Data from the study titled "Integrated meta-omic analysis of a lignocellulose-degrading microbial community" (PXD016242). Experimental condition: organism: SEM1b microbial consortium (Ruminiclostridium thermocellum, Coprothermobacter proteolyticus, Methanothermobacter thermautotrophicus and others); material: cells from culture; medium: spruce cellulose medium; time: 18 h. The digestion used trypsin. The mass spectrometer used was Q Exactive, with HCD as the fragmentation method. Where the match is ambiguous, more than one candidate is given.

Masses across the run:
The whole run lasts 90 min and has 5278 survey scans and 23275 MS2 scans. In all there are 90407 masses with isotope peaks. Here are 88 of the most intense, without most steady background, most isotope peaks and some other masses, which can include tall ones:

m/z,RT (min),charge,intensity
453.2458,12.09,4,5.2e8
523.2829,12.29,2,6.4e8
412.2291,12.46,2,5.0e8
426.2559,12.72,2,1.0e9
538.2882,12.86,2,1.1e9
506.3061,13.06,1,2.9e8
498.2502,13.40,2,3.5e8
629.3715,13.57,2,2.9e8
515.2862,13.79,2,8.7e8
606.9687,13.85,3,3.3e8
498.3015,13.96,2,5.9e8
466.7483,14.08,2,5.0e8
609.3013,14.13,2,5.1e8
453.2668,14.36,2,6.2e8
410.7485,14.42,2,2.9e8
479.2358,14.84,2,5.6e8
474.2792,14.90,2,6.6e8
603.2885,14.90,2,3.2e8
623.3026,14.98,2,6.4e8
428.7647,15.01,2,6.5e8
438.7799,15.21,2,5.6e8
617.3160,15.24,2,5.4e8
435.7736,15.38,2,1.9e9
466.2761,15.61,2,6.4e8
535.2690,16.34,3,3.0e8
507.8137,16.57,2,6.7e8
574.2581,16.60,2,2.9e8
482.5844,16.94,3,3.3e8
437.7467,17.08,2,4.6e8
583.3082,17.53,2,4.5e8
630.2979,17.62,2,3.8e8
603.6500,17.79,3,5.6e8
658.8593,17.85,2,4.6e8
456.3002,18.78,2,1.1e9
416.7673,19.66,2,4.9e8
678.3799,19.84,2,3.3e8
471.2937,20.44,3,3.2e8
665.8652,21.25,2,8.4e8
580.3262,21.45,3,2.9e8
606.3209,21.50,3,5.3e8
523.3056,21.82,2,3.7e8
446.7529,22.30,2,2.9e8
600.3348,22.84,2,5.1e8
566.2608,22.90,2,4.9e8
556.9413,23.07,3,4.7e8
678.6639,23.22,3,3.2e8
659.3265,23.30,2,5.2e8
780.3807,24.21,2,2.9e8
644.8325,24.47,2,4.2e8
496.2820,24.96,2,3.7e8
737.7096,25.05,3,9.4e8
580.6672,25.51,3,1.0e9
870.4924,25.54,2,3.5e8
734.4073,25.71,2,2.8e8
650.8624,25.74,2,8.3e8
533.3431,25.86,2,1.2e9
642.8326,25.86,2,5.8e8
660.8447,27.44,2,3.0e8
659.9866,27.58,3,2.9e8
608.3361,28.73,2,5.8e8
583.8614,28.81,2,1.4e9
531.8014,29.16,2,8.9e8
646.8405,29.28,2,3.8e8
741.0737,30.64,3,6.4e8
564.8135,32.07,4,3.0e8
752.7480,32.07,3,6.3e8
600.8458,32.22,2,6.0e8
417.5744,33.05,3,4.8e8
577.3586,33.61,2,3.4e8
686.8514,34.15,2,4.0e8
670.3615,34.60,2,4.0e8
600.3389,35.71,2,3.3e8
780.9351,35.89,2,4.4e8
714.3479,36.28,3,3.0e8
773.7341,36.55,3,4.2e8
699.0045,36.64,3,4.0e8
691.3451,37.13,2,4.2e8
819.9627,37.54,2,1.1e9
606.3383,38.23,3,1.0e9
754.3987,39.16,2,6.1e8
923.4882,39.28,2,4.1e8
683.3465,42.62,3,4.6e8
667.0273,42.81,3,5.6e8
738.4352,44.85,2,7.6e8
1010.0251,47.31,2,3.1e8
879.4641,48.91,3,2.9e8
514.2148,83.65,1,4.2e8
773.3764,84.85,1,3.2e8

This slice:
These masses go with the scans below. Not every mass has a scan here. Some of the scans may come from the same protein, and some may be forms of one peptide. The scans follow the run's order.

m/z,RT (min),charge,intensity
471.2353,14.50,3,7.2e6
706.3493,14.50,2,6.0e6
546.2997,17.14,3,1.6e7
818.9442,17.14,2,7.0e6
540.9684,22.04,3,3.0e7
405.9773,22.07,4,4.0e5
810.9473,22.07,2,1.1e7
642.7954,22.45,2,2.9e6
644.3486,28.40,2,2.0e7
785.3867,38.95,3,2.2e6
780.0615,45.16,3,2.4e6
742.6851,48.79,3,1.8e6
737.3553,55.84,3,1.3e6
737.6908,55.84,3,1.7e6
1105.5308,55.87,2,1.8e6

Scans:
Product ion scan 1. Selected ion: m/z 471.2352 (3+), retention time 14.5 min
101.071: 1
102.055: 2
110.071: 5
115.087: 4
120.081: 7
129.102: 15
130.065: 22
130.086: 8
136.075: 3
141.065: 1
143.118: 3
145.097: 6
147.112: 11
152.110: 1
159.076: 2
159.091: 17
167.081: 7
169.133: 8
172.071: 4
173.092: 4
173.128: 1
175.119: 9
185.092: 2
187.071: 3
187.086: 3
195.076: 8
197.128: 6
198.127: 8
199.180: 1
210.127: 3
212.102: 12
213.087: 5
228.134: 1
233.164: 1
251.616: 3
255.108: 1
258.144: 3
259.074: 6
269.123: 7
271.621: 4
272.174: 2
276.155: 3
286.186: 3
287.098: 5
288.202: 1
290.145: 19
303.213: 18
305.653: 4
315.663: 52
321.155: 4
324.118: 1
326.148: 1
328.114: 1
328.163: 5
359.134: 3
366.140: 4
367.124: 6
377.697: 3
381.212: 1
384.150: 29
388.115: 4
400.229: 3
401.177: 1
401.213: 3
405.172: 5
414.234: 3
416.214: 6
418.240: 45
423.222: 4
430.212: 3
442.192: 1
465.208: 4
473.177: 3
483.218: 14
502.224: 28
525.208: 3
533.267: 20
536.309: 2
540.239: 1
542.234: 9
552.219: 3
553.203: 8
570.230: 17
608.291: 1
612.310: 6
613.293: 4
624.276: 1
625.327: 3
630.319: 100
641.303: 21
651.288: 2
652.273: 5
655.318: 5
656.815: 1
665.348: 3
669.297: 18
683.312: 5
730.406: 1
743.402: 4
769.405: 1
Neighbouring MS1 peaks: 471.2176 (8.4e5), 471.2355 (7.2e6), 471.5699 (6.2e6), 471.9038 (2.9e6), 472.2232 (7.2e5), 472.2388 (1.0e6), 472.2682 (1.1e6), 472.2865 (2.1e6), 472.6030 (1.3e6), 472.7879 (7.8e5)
Putative IDs:
1. VPNGDWIPDDRK, probability 0.99
Peak assignments:
* 147.112 = y1
* 303.213 = y2
* 152.110 = y2^2
* 418.240 = y3
* 533.267 = y4
* 630.319 = y5
* 315.663 = y5^2
* 743.402 = y6
* 608.291 = y10^2
* 656.815 = y11^2
* 197.128 = b2
* 483.218 = b5
* 669.297 = b6
* 129.102 = y1-18
* 130.086 = y1-17
* 286.186 = y2-17
* 400.229 = y3-18
* 401.213 = y3-17
* 612.310 = y5-18
* 613.293 = y5-17
* 465.208 = b5-18
* 651.288 = b6-18
* 652.273 = b6-17
* 169.133 = a2
* 641.303 = a6
* 172.071 = int. NG
* 185.092 = int. PD-28
* 212.102 = int. PN
* 213.087 = int. PD
* 269.123 = int. PNG
* 287.098 = int. NGD
* 328.114 = int. PDD
* 359.134 = int. GDW
* 384.150 = int. PNGD
* 473.177 = int. NGDW
* 570.230 = int. PNGDW
* 683.312 = int. PNGDWI
* 159.091 = immonium W

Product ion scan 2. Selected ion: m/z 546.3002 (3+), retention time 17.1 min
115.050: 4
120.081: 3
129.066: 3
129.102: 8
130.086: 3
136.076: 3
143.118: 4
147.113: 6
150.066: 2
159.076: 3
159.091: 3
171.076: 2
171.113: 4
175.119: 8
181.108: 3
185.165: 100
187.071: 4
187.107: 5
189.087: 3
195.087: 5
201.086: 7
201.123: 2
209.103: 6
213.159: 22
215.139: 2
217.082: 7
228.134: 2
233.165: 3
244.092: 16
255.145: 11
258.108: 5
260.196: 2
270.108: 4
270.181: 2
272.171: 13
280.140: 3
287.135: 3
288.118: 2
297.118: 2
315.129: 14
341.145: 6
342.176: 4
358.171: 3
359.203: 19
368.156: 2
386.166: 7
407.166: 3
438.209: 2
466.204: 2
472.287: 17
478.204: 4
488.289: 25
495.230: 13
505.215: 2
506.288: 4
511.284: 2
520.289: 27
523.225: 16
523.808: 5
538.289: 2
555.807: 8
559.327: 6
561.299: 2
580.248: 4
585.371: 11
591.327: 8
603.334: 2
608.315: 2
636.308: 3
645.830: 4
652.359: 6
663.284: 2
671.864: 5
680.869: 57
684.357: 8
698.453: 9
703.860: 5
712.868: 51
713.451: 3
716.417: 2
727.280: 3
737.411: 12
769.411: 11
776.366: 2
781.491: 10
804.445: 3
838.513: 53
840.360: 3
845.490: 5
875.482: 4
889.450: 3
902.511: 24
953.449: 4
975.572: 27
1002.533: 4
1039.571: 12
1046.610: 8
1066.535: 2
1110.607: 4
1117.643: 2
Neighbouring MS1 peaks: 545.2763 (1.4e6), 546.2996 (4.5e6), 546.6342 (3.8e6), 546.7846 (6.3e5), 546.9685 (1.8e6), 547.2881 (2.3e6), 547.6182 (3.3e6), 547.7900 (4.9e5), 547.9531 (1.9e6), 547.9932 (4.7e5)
Putative IDs:
1. VLGGEAAHGM(ox)LILSPR, probability 0.99
Peak assignments:
* 175.119 = y1
* 272.171 = y2
* 359.203 = y3
* 472.287 = y4
* 585.371 = y5
* 698.453 = y6
* 845.490 = y7
* 902.511 = y8
* 1039.571 = y9
* 520.289 = y9^2
* 1110.607 = y10
* 555.807 = y10^2
* 591.327 = y11^2
* 684.357 = y13^2
* 712.868 = y14^2
* 769.411 = y15^2
* 213.159 = b2
* 270.181 = b3
* 255.145 = y2-17
* 342.176 = y3-17
* 228.134 = y4-17^2
* 781.491 = y7-64
* 838.513 = y8-64
* 975.572 = y9-64
* 488.289 = y9-64^2
* 511.284 = y9-18^2
* 1046.610 = y10-64
* 523.808 = y10-64^2
* 1117.643 = y11-64
* 559.327 = y11-64^2
* 652.359 = y13-64^2
* 680.869 = y14-64^2
* 703.860 = y14-18^2
* 737.411 = y15-64^2
* 185.165 = a2
* 115.050 = int. GG
* 143.118 = int. LG-28
* 159.076 = int. GE-28
* 171.113 = int. LG
* 181.108 = int. AH-28
* 187.071 = int. GE
* 195.087 = int. HG
* 201.086 = int. EA
* 201.123 = int. LS
* 209.103 = int. AH
* 244.092 = int. GGE
* 258.108 = int. GEA
* 280.140 = int. AAH
* 315.129 = int. GGEA

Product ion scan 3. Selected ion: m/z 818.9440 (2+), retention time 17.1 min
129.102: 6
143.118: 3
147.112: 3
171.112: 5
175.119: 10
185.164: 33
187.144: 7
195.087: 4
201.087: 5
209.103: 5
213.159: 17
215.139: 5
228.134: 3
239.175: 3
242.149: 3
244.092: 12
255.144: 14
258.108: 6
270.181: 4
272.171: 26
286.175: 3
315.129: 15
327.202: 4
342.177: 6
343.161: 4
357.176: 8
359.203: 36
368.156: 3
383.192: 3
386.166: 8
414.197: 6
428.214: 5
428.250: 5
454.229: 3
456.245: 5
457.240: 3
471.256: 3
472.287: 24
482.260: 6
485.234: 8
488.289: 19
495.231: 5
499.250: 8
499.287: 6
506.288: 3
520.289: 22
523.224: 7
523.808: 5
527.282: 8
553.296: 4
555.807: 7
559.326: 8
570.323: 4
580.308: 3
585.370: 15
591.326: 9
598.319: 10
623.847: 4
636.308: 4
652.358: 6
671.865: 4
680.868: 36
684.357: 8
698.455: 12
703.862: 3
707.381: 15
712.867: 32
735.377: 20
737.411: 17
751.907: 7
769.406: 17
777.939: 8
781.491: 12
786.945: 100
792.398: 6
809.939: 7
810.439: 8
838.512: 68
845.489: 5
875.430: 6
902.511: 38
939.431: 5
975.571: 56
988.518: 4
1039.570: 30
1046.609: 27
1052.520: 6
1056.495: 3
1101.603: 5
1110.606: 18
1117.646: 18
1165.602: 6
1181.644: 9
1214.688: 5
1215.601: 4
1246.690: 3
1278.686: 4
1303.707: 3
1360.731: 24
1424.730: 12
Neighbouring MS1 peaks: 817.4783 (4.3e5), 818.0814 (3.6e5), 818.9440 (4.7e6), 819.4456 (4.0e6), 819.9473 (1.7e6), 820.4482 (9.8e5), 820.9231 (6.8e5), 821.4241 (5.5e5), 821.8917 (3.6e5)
Same neutral mass as scan 2, at another charge and at about the same time. The peaks in common include scan 2's y9, y9^2, y10, y10^2, y11^2, y13^2, y14^2 and y15^2.
Putative IDs:
1. VLGGEAAHGM(ox)LILSPR, probability 0.99
Peak assignments:
* 175.119 = y1
* 272.171 = y2
* 359.203 = y3
* 472.287 = y4
* 585.370 = y5
* 698.455 = y6
* 845.489 = y7
* 902.511 = y8
* 1039.570 = y9
* 520.289 = y9^2
* 1110.606 = y10
* 555.807 = y10^2
* 1181.644 = y11
* 591.326 = y11^2
* 684.357 = y13^2
* 1424.730 = y14
* 712.867 = y14^2
* 769.406 = y15^2
* 213.159 = b2
* 270.181 = b3
* 327.202 = b4
* 456.245 = b5
* 527.282 = b6
* 598.319 = b7
* 735.377 = b8
* 792.398 = b9
* 939.431 = b10
* 1052.520 = b11
* 1165.602 = b12
* 1278.686 = b13
* 255.144 = y2-17
* 342.177 = y3-17
* 781.491 = y7-64
* 838.512 = y8-64
* 975.571 = y9-64
* 488.289 = y9-64^2
* 1046.609 = y10-64
* 523.808 = y10-64^2
* 1117.646 = y11-64
* 559.326 = y11-64^2
* 1246.690 = y12-64
* 1303.707 = y13-64
* 652.358 = y13-64^2
* 1360.731 = y14-64
* 680.868 = y14-64^2
* 703.862 = y14-18^2
* 737.411 = y15-64^2
* 580.308 = b7-18
* 875.430 = b10-64
* 988.518 = b11-64
* 1101.603 = b12-64
* 1214.688 = b13-64
* 185.164 = a2
* 428.250 = a5
* 499.287 = a6
* 570.323 = a7
* 707.381 = a8
* 786.945 = p-64^2
* 809.939 = p-18^2
* 143.118 = int. LG-28
* 171.112 = int. LG
* 195.087 = int. HG
* 201.087 = int. EA
* 209.103 = int. AH
* 228.134 = int. LGG
* 244.092 = int. GGE
* 258.108 = int. GEA
* 315.129 = int. GGEA
* 357.176 = int. LGGE
* 810.439 = p-18^2 iso1

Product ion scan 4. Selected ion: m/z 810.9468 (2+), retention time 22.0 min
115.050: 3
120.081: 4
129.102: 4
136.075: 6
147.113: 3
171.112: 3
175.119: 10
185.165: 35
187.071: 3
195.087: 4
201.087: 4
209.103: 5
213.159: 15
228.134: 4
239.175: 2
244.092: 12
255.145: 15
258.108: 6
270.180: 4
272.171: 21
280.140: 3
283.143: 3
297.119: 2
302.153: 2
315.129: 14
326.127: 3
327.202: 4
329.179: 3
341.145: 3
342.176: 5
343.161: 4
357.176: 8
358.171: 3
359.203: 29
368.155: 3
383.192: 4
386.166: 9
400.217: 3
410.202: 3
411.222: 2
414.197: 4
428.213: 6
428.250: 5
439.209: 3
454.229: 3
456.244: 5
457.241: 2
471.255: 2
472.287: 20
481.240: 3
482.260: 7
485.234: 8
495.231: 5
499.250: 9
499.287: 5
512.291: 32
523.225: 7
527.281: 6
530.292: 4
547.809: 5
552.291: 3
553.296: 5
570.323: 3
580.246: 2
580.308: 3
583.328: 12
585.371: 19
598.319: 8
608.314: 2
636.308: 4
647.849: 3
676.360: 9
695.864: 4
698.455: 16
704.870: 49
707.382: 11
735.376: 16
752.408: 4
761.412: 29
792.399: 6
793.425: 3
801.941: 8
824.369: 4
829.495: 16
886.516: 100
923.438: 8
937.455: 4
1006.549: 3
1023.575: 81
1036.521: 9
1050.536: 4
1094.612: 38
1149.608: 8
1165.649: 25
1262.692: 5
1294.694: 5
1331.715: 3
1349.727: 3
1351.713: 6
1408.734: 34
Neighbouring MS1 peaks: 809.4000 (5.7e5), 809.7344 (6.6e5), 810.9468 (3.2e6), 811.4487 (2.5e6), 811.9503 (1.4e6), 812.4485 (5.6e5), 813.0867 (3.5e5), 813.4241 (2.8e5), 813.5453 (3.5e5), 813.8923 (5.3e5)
Compared with scan 3, the neutral mass is about 15.99 Da lighter. Recurring here: that scan's b8, b9, y1, y2, y3, y4, y5 and y6. Shifted by that mass: that scan's b10 to 923.438, b11 to 1036.521, b12 to 1149.608, b13 to 1262.692, y7 to 829.495.
Putative IDs:
1. VLGGEAAHGMLILSPR, probability 0.99
Peak assignments:
* 175.119 = y1
* 272.171 = y2
* 359.203 = y3
* 472.287 = y4
* 585.371 = y5
* 698.455 = y6
* 829.495 = y7
* 886.516 = y8
* 1023.575 = y9
* 512.291 = y9^2
* 1094.612 = y10
* 547.809 = y10^2
* 1165.649 = y11
* 583.328 = y11^2
* 1294.694 = y12
* 647.849 = y12^2
* 1351.713 = y13
* 676.360 = y13^2
* 1408.734 = y14
* 704.870 = y14^2
* 761.412 = y15^2
* 213.159 = b2
* 270.180 = b3
* 327.202 = b4
* 456.244 = b5
* 527.281 = b6
* 598.319 = b7
* 735.376 = b8
* 792.399 = b9
* 923.438 = b10
* 1036.521 = b11
* 1149.608 = b12
* 1262.692 = b13
* 1349.727 = b14
* 255.145 = y2-17
* 342.176 = y3-17
* 1006.549 = y9-17
* 695.864 = y14-18^2
* 752.408 = y15-18^2
* 580.308 = b7-18
* 1331.715 = b14-18
* 185.165 = a2
* 428.250 = a5
* 499.287 = a6
* 570.323 = a7
* 707.382 = a8
* 801.941 = p-18^2
* 115.050 = int. GG
* 171.112 = int. LG
* 187.071 = int. GE
* 195.087 = int. HG
* 201.087 = int. EA
* 209.103 = int. AH
* 228.134 = int. LGG
* 244.092 = int. GGE
* 258.108 = int. GEA
* 280.140 = int. AAH
* 302.153 = int. GML
* 315.129 = int. GGEA
* 326.127 = int. HGM
* 357.176 = int. LGGE
* 439.209 = int. HGML

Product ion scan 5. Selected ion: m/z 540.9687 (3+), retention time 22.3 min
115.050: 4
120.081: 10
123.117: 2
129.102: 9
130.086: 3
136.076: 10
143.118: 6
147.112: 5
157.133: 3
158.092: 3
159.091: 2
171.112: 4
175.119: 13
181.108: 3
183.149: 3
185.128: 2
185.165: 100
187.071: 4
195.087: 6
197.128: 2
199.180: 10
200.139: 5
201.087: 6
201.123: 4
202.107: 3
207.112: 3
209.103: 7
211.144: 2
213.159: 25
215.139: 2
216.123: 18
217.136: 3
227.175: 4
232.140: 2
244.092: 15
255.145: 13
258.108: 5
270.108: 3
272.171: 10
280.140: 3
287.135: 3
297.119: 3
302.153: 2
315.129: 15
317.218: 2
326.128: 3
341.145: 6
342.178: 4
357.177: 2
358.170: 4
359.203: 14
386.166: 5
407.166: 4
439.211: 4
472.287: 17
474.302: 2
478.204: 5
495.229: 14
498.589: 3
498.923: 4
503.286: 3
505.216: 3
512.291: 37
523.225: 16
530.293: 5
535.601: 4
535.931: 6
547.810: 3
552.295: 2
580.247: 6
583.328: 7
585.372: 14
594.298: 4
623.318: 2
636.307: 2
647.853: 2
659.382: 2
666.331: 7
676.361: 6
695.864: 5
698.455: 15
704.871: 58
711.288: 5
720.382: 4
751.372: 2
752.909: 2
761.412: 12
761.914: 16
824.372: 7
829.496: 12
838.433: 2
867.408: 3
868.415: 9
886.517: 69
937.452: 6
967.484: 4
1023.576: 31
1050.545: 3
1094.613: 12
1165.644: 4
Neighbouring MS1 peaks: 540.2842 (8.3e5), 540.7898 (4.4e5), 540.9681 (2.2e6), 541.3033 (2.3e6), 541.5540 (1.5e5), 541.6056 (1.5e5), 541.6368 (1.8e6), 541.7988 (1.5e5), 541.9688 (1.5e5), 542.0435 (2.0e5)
Same neutral mass as scan 4, in a different charge state and at about the same time. Shared peaks include scan 4's y10, y10^2, y11, y11^2, y12^2, y13^2, y14^2 and y15^2.
Putative IDs:
1. VLGGEAAHGMLILSPR, probability 0.99
Peak assignments:
* 175.119 = y1
* 272.171 = y2
* 359.203 = y3
* 472.287 = y4
* 585.372 = y5
* 698.455 = y6
* 829.496 = y7
* 886.517 = y8
* 1023.576 = y9
* 512.291 = y9^2
* 1094.613 = y10
* 547.810 = y10^2
* 1165.644 = y11
* 583.328 = y11^2
* 647.853 = y12^2
* 676.361 = y13^2
* 704.871 = y14^2
* 761.412 = y15^2
* 213.159 = b2
* 158.092 = y1-17
* 255.145 = y2-17
* 342.178 = y3-17
* 503.286 = y9-18^2
* 695.864 = y14-18^2
* 185.165 = a2
* 115.050 = int. GG
* 143.118 = int. LG-28
* 171.112 = int. LG
* 181.108 = int. AH-28
* 187.071 = int. GE
* 195.087 = int. HG
* 199.180 = int. LI-28
* 201.087 = int. EA
* 201.123 = int. LS
* 209.103 = int. AH
* 227.175 = int. LI
* 244.092 = int. GGE
* 258.108 = int. GEA
* 280.140 = int. AAH
* 302.153 = int. GML
* 315.129 = int. GGEA
* 326.128 = int. HGM
* 357.177 = int. LGGE
* 439.211 = int. HGML
* 761.914 = y15^2 iso1

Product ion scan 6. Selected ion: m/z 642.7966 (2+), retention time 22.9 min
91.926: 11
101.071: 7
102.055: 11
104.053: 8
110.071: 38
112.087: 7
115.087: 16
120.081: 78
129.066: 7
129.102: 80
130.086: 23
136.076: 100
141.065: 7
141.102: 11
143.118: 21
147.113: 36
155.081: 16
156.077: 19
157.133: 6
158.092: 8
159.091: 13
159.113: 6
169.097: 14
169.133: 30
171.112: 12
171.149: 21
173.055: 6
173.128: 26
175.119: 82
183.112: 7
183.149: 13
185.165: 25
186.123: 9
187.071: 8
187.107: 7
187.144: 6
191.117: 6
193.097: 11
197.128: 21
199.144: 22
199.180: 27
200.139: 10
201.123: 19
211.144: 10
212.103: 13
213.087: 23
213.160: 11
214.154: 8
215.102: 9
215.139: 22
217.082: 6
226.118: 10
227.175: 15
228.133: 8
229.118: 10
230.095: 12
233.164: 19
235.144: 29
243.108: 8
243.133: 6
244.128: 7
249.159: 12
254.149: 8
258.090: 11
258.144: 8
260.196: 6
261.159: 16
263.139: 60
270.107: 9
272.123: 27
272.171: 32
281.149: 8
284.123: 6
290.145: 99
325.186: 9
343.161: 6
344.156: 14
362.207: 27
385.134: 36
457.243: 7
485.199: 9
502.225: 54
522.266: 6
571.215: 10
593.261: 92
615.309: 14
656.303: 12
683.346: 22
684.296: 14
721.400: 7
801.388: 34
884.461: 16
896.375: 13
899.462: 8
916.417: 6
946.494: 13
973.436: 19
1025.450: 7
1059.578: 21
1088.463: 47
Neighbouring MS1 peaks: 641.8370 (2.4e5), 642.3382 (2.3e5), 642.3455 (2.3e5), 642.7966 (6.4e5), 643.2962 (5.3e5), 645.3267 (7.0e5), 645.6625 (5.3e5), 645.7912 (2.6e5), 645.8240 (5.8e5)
Putative IDs:
1. VPN(deam)GDWIPDDR, probability 0.99
Peak assignments:
* 175.119 = y1
* 290.145 = y2
* 502.225 = y4
* 615.309 = y5
* 801.388 = y6
* 916.417 = y7
* 973.436 = y8
* 1088.463 = y9
* 593.261 = y10^2
* 197.128 = b2
* 158.092 = y1-17
* 485.199 = y4-17
* 169.133 = a2
* 270.107 = int. PN(deam)G
* 385.134 = int. PN(deam)GD
* 571.215 = int. PN(deam)GDW
* 684.296 = int. PN(deam)GDWI
* 112.087 = immonium R-17
* 159.091 = immonium W

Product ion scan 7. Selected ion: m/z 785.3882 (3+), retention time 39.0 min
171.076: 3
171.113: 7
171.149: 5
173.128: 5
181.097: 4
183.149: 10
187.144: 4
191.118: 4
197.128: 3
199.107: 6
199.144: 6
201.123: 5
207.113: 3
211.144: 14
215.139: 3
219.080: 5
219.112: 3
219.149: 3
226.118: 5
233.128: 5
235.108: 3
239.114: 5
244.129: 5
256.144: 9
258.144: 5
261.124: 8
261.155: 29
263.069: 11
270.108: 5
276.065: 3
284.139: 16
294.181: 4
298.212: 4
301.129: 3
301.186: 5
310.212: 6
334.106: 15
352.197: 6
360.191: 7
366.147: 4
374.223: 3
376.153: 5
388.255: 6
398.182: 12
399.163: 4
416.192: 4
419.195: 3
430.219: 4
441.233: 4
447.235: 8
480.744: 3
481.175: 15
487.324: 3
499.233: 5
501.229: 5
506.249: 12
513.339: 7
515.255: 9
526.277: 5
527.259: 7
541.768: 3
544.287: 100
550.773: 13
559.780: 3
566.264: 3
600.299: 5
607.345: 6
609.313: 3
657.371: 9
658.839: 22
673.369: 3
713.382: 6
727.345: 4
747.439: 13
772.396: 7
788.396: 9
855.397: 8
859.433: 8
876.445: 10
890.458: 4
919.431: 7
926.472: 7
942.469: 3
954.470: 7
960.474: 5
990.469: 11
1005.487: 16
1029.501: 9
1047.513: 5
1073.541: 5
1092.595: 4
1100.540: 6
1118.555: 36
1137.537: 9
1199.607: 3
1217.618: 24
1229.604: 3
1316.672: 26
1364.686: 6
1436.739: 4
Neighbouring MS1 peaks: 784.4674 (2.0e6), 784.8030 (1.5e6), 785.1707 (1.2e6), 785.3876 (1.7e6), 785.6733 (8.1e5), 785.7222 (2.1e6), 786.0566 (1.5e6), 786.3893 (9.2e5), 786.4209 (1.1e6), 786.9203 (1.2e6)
Putative IDs:
1. KGLTLC(cam)DATSAVFAM(ox)DIPWNK, probability 0.99
Peak assignments:
* 261.155 = y2
* 447.235 = y3
* 544.287 = y4
* 657.371 = y5
* 772.396 = y6
* 919.431 = y7
* 990.469 = y8
* 1137.537 = y9
* 513.339 = b5
* 673.369 = b6
* 788.396 = b7
* 859.433 = b8
* 430.219 = b8^2
* 960.474 = b9
* 480.744 = b9^2
* 1047.513 = b10
* 1118.555 = b11
* 559.780 = b11^2
* 1217.618 = b12
* 609.313 = b12^2
* 1364.686 = b13
* 954.470 = b18^2
* 244.129 = y2-17
* 526.277 = y4-18
* 527.259 = y4-17
* 926.472 = y8-64
* 1073.541 = y9-64
* 942.469 = b9-18
* 1029.501 = b10-18
* 515.255 = b10-18^2
* 1100.540 = b11-18
* 550.773 = b11-18^2
* 1199.607 = b12-18
* 171.113 = int. GL
* 183.149 = int. IP-28
* 187.144 = int. LT-28
* 191.118 = int. FA-28
* 197.128 = int. LT-18
* 211.144 = int. IP
* 215.139 = int. LT
* 219.080 = int. AM(ox)
* 219.112 = int. FA
* 256.144 = int. PW-28
* 258.144 = int. SAV
* 263.069 = int. M(ox)D
* 276.065 = int. C(cam)D
* 284.139 = int. PW
* 301.129 = int. WN
* 334.106 = int. AM(ox)D
* 366.147 = int. FAM(ox)
* 376.153 = int. M(ox)DI
* 398.182 = int. PWN
* 481.175 = int. FAM(ox)D
Further peaks fit a co-eluting peptide: THLM(ox)LDQVPLVVDVAHGATYAAAPYVLQK, 4+, precursor 784.92. Ions: b2 239.114, b3 352.197, y3 388.255, y4 487.324, b4 499.233, b6 727.345, y6 747.439, b7 855.397

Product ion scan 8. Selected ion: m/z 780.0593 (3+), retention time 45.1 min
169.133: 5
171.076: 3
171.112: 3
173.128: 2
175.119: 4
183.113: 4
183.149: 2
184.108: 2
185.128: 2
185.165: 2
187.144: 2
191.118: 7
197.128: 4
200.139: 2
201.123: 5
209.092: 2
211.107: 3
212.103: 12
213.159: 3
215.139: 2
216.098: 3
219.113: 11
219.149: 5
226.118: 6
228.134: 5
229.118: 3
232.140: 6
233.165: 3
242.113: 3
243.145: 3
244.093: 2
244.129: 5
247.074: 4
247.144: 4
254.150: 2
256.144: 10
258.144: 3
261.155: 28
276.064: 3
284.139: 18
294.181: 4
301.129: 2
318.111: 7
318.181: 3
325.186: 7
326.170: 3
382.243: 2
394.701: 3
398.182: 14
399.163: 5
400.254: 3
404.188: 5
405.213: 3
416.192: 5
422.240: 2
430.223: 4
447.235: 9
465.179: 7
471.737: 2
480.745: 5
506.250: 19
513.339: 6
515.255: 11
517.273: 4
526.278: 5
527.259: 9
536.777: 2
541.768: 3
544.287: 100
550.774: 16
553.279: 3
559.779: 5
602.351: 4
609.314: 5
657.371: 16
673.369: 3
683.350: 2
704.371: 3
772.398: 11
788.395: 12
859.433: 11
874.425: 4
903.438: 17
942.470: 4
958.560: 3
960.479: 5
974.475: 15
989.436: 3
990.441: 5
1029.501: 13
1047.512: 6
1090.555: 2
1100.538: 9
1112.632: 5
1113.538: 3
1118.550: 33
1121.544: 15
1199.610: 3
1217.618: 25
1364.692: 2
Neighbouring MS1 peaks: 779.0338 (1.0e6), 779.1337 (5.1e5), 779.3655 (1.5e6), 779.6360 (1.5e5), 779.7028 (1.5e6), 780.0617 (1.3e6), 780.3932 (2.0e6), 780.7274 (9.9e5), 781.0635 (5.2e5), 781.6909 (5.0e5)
Against scan 7, the neutral mass is about 15.99 Da lighter. Recurring here: scan 7's b12, b12^2, b13, y2, y3, y4, y5 and y6. Moved by the same mass: that scan's y7 to 903.438, y8 to 974.475, y9 to 1121.544.
Putative IDs:
1. KGLTLC(cam)DATSAVFAMDIPWNK, probability 0.99
Peak assignments:
* 261.155 = y2
* 447.235 = y3
* 544.287 = y4
* 657.371 = y5
* 772.398 = y6
* 903.438 = y7
* 974.475 = y8
* 1121.544 = y9
* 400.254 = b4
* 513.339 = b5
* 673.369 = b6
* 788.395 = b7
* 394.701 = b7^2
* 859.433 = b8
* 430.223 = b8^2
* 960.479 = b9
* 480.745 = b9^2
* 1047.512 = b10
* 1118.550 = b11
* 559.779 = b11^2
* 1217.618 = b12
* 609.314 = b12^2
* 1364.692 = b13
* 243.145 = y2-18
* 244.129 = y2-17
* 526.278 = y4-18
* 527.259 = y4-17
* 382.243 = b4-18
* 942.470 = b9-18
* 471.737 = b9-18^2
* 1029.501 = b10-18
* 515.255 = b10-18^2
* 1100.538 = b11-18
* 550.774 = b11-18^2
* 1199.610 = b12-18
* 1090.555 = a11
* 171.112 = int. GL
* 187.144 = int. LT-28
* 191.118 = int. FA-28
* 197.128 = int. LT-18
* 201.123 = int. DI-28
* 215.139 = int. LT
* 219.113 = int. FA
* 219.149 = int. VF-28
* 229.118 = int. DI
* 247.074 = int. MD
* 247.144 = int. VF
* 256.144 = int. PW-28
* 258.144 = int. SAV
* 276.064 = int. C(cam)D
* 284.139 = int. PW
* 301.129 = int. WN
* 318.111 = int. AMD
* 318.181 = int. AVF
* 326.170 = int. DIP
* 398.182 = int. PWN
* 405.213 = int. SAVF
* 465.179 = int. FAMD

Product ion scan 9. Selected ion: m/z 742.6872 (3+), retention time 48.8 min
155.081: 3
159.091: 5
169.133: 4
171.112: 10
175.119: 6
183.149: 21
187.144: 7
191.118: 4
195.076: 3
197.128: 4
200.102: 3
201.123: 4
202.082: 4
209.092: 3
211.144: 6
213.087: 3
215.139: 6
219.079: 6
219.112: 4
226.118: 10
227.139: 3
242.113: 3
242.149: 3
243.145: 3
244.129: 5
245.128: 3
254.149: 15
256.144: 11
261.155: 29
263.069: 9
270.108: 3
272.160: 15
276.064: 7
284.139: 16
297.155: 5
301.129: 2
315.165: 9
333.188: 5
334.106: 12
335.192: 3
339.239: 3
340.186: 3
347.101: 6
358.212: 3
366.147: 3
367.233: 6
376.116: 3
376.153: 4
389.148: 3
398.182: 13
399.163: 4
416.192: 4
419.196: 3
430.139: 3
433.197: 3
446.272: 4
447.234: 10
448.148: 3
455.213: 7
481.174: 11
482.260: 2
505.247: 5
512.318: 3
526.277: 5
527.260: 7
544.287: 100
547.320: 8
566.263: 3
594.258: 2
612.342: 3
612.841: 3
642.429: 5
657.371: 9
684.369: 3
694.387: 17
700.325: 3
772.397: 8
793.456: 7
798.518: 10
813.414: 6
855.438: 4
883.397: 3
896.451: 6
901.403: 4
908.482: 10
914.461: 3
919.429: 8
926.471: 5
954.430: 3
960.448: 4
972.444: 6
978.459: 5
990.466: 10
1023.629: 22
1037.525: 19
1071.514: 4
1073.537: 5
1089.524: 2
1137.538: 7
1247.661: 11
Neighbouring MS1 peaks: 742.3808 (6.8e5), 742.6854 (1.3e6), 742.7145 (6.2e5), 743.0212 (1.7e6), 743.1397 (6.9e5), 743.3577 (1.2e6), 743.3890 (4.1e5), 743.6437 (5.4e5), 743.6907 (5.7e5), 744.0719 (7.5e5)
Relative to scan 7, this peptide measures about 128.10 Da lighter. The peaks in common include scan 7's y2, y3, y4, y5, y6 and y9. Shifted by that mass: scan 7's b12 to 1089.524 (b11 here).
Putative IDs:
1. GLTLC(cam)DATSAVFAM(ox)DIPWNK, probability 0.99
Peak assignments:
* 261.155 = y2
* 447.234 = y3
* 544.287 = y4
* 657.371 = y5
* 772.397 = y6
* 1137.538 = y9
* 171.112 = b2
* 272.160 = b3
* 1089.524 = b11
* 243.145 = y2-18
* 244.129 = y2-17
* 526.277 = y4-18
* 855.438 = y7-64
* 926.471 = y8-64
* 1073.537 = y9-64
* 254.149 = b3-18
* 367.233 = b4-18
* 527.260 = b5-18
* 901.403 = b9-18
* 972.444 = b10-18
* 1071.514 = b11-18
* 334.106 = int. AM(ox)D
* 347.101 = int. C(cam)DA
* 366.147 = int. FAM(ox)
* 376.153 = int. M(ox)DI
* 389.148 = int. LC(cam)D
* 398.182 = int. PWN
* 448.148 = int. C(cam)DAT
* 481.174 = int. FAM(ox)D
* 159.091 = immonium W

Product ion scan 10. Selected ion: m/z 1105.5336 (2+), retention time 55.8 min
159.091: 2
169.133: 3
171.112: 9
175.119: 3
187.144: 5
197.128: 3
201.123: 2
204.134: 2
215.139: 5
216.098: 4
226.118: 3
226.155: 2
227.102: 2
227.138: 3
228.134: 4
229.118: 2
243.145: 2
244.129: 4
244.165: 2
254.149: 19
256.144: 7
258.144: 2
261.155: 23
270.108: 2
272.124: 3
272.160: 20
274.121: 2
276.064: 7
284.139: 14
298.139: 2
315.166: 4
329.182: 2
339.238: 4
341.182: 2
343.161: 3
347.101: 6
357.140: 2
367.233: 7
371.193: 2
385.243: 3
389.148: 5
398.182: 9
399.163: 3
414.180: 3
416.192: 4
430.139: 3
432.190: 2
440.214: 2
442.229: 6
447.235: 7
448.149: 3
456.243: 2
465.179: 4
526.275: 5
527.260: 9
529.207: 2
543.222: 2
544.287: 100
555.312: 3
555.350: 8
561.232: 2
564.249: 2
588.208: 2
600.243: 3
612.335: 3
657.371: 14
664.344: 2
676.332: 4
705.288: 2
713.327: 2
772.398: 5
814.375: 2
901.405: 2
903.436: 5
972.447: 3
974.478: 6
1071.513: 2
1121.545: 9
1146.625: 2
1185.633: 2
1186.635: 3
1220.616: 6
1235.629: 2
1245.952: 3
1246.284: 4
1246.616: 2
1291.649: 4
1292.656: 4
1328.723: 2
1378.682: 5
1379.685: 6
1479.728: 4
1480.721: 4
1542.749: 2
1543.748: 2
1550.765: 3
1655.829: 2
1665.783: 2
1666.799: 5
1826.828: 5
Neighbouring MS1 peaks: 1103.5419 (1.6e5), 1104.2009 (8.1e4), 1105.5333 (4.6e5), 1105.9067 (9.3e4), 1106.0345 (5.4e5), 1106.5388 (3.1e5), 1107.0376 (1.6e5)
Compared with scan 9, the neutral mass is about 15.99 Da lighter. The peaks in common include scan 9's b2, b3, y2, y3, y4, y5 and y6. Moved by the same mass: scan 9's y9 to 1121.545.
Putative IDs:
1. GLTLC(cam)DATSAVFAMDIPWNK, probability 0.99
Peak assignments:
* 261.155 = y2
* 447.235 = y3
* 544.287 = y4
* 657.371 = y5
* 772.398 = y6
* 903.436 = y7
* 974.478 = y8
* 1121.545 = y9
* 1220.616 = y10
* 1291.649 = y11
* 1378.682 = y12
* 1479.728 = y13
* 1550.765 = y14
* 1665.783 = y15
* 171.112 = b2
* 272.160 = b3
* 385.243 = b4
* 243.145 = y2-18
* 244.129 = y2-17
* 526.275 = y4-18
* 254.149 = b3-18
* 367.233 = b4-18
* 527.260 = b5-18
* 713.327 = b7-18
* 814.375 = b8-18
* 901.405 = b9-18
* 972.447 = b10-18
* 1071.513 = b11-18
* 244.165 = a3
* 187.144 = int. LT-28
* 197.128 = int. LT-18
* 201.123 = int. DI-28
* 215.139 = int. LT
* 229.118 = int. DI
* 256.144 = int. PW-28
* 258.144 = int. SAV
* 274.121 = int. LC(cam)
* 276.064 = int. C(cam)D
* 284.139 = int. PW
* 347.101 = int. C(cam)DA
* 389.148 = int. LC(cam)D
* 398.182 = int. PWN
* 448.149 = int. C(cam)DAT
* 465.179 = int. FAMD
* 159.091 = immonium W
* 1292.656 = y11 iso1
* 1379.685 = y12 iso1
* 1480.721 = y13 iso1

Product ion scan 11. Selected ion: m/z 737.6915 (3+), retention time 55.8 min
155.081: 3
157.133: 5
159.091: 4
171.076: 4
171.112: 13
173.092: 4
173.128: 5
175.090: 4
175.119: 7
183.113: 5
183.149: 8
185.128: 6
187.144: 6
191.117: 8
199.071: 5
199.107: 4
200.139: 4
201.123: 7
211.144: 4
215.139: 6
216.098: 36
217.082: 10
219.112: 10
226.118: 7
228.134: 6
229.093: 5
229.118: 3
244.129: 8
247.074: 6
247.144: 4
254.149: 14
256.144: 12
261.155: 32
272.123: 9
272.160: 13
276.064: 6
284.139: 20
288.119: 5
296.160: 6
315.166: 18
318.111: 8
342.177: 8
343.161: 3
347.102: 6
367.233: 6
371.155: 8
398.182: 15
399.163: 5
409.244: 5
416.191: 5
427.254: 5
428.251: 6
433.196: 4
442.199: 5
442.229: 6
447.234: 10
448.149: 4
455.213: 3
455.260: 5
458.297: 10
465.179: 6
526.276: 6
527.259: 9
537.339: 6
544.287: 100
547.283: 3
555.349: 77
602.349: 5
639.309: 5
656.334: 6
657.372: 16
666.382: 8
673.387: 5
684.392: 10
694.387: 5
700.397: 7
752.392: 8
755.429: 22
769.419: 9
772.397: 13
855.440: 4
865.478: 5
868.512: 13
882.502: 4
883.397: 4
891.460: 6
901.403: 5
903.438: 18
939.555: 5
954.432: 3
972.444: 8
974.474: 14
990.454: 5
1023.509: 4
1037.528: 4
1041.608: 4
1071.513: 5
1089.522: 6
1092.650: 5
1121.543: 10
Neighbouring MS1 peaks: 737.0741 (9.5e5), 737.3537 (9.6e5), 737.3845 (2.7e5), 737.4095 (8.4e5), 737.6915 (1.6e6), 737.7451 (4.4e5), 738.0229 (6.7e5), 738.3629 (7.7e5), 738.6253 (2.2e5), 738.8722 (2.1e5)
Putative IDs:
1. GLTLC(cam)DATSAVFAMDIPWNK selected as M+1, probability 0.99
Peak assignments:
* 261.155 = y2
* 447.234 = y3
* 544.287 = y4
* 657.372 = y5
* 772.397 = y6
* 903.438 = y7
* 974.474 = y8
* 1121.543 = y9
* 171.112 = b2
* 272.160 = b3
* 990.454 = b10
* 1089.522 = b11
* 244.129 = y2-17
* 526.276 = y4-18
* 254.149 = b3-18
* 367.233 = b4-18
* 527.259 = b5-18
* 901.403 = b9-18
* 972.444 = b10-18
* 1071.513 = b11-18
* 288.119 = int. DAT
* 318.111 = int. AMD
* 347.102 = int. C(cam)DA
* 398.182 = int. PWN
* 448.149 = int. C(cam)DAT
* 465.179 = int. FAMD
* 159.091 = immonium W

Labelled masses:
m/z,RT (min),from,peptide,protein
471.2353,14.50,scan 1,VPNGDWIPDDRK,phosphoserine transaminase (A3DC54)
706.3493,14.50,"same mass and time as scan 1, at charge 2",VPNGDWIPDDRK,phosphoserine transaminase (A3DC54)
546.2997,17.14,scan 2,VLGGEAAHGM(ox)LILSPR,phosphoserine transaminase (A3DC54)
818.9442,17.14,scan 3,VLGGEAAHGM(ox)LILSPR,phosphoserine transaminase (A3DC54)
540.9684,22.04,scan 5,VLGGEAAHGMLILSPR,phosphoserine transaminase (A3DC54)
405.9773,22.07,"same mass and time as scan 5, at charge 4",VLGGEAAHGMLILSPR,phosphoserine transaminase (A3DC54)
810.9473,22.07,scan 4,VLGGEAAHGMLILSPR,phosphoserine transaminase (A3DC54)
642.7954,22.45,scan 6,VPN(deam)GDWIPDDR,phosphoserine transaminase (A3DC54)
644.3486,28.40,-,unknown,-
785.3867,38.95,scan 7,KGLTLC(cam)DATSAVFAM(ox)DIPWNK,phosphoserine transaminase (A3DC54)
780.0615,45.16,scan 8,KGLTLC(cam)DATSAVFAMDIPWNK,phosphoserine transaminase (A3DC54)
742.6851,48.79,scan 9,GLTLC(cam)DATSAVFAM(ox)DIPWNK,phosphoserine transaminase (A3DC54)
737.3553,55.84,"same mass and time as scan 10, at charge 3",GLTLC(cam)DATSAVFAMDIPWNK,phosphoserine transaminase (A3DC54)
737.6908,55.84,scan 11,GLTLC(cam)DATSAVFAMDIPWNK selected as M+1,phosphoserine transaminase (A3DC54)
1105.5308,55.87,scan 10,GLTLC(cam)DATSAVFAMDIPWNK,phosphoserine transaminase (A3DC54)

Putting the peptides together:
- Scans 1, 2, 3, 4, 5, 6, 7, 8, 9, 10 and 11: 5 peptides of phosphoserine transaminase (Cthe_0295, A3DC54, Acetivibrio thermocellus). These scans cover residues 149-180 and 191-206 of its 372 residues.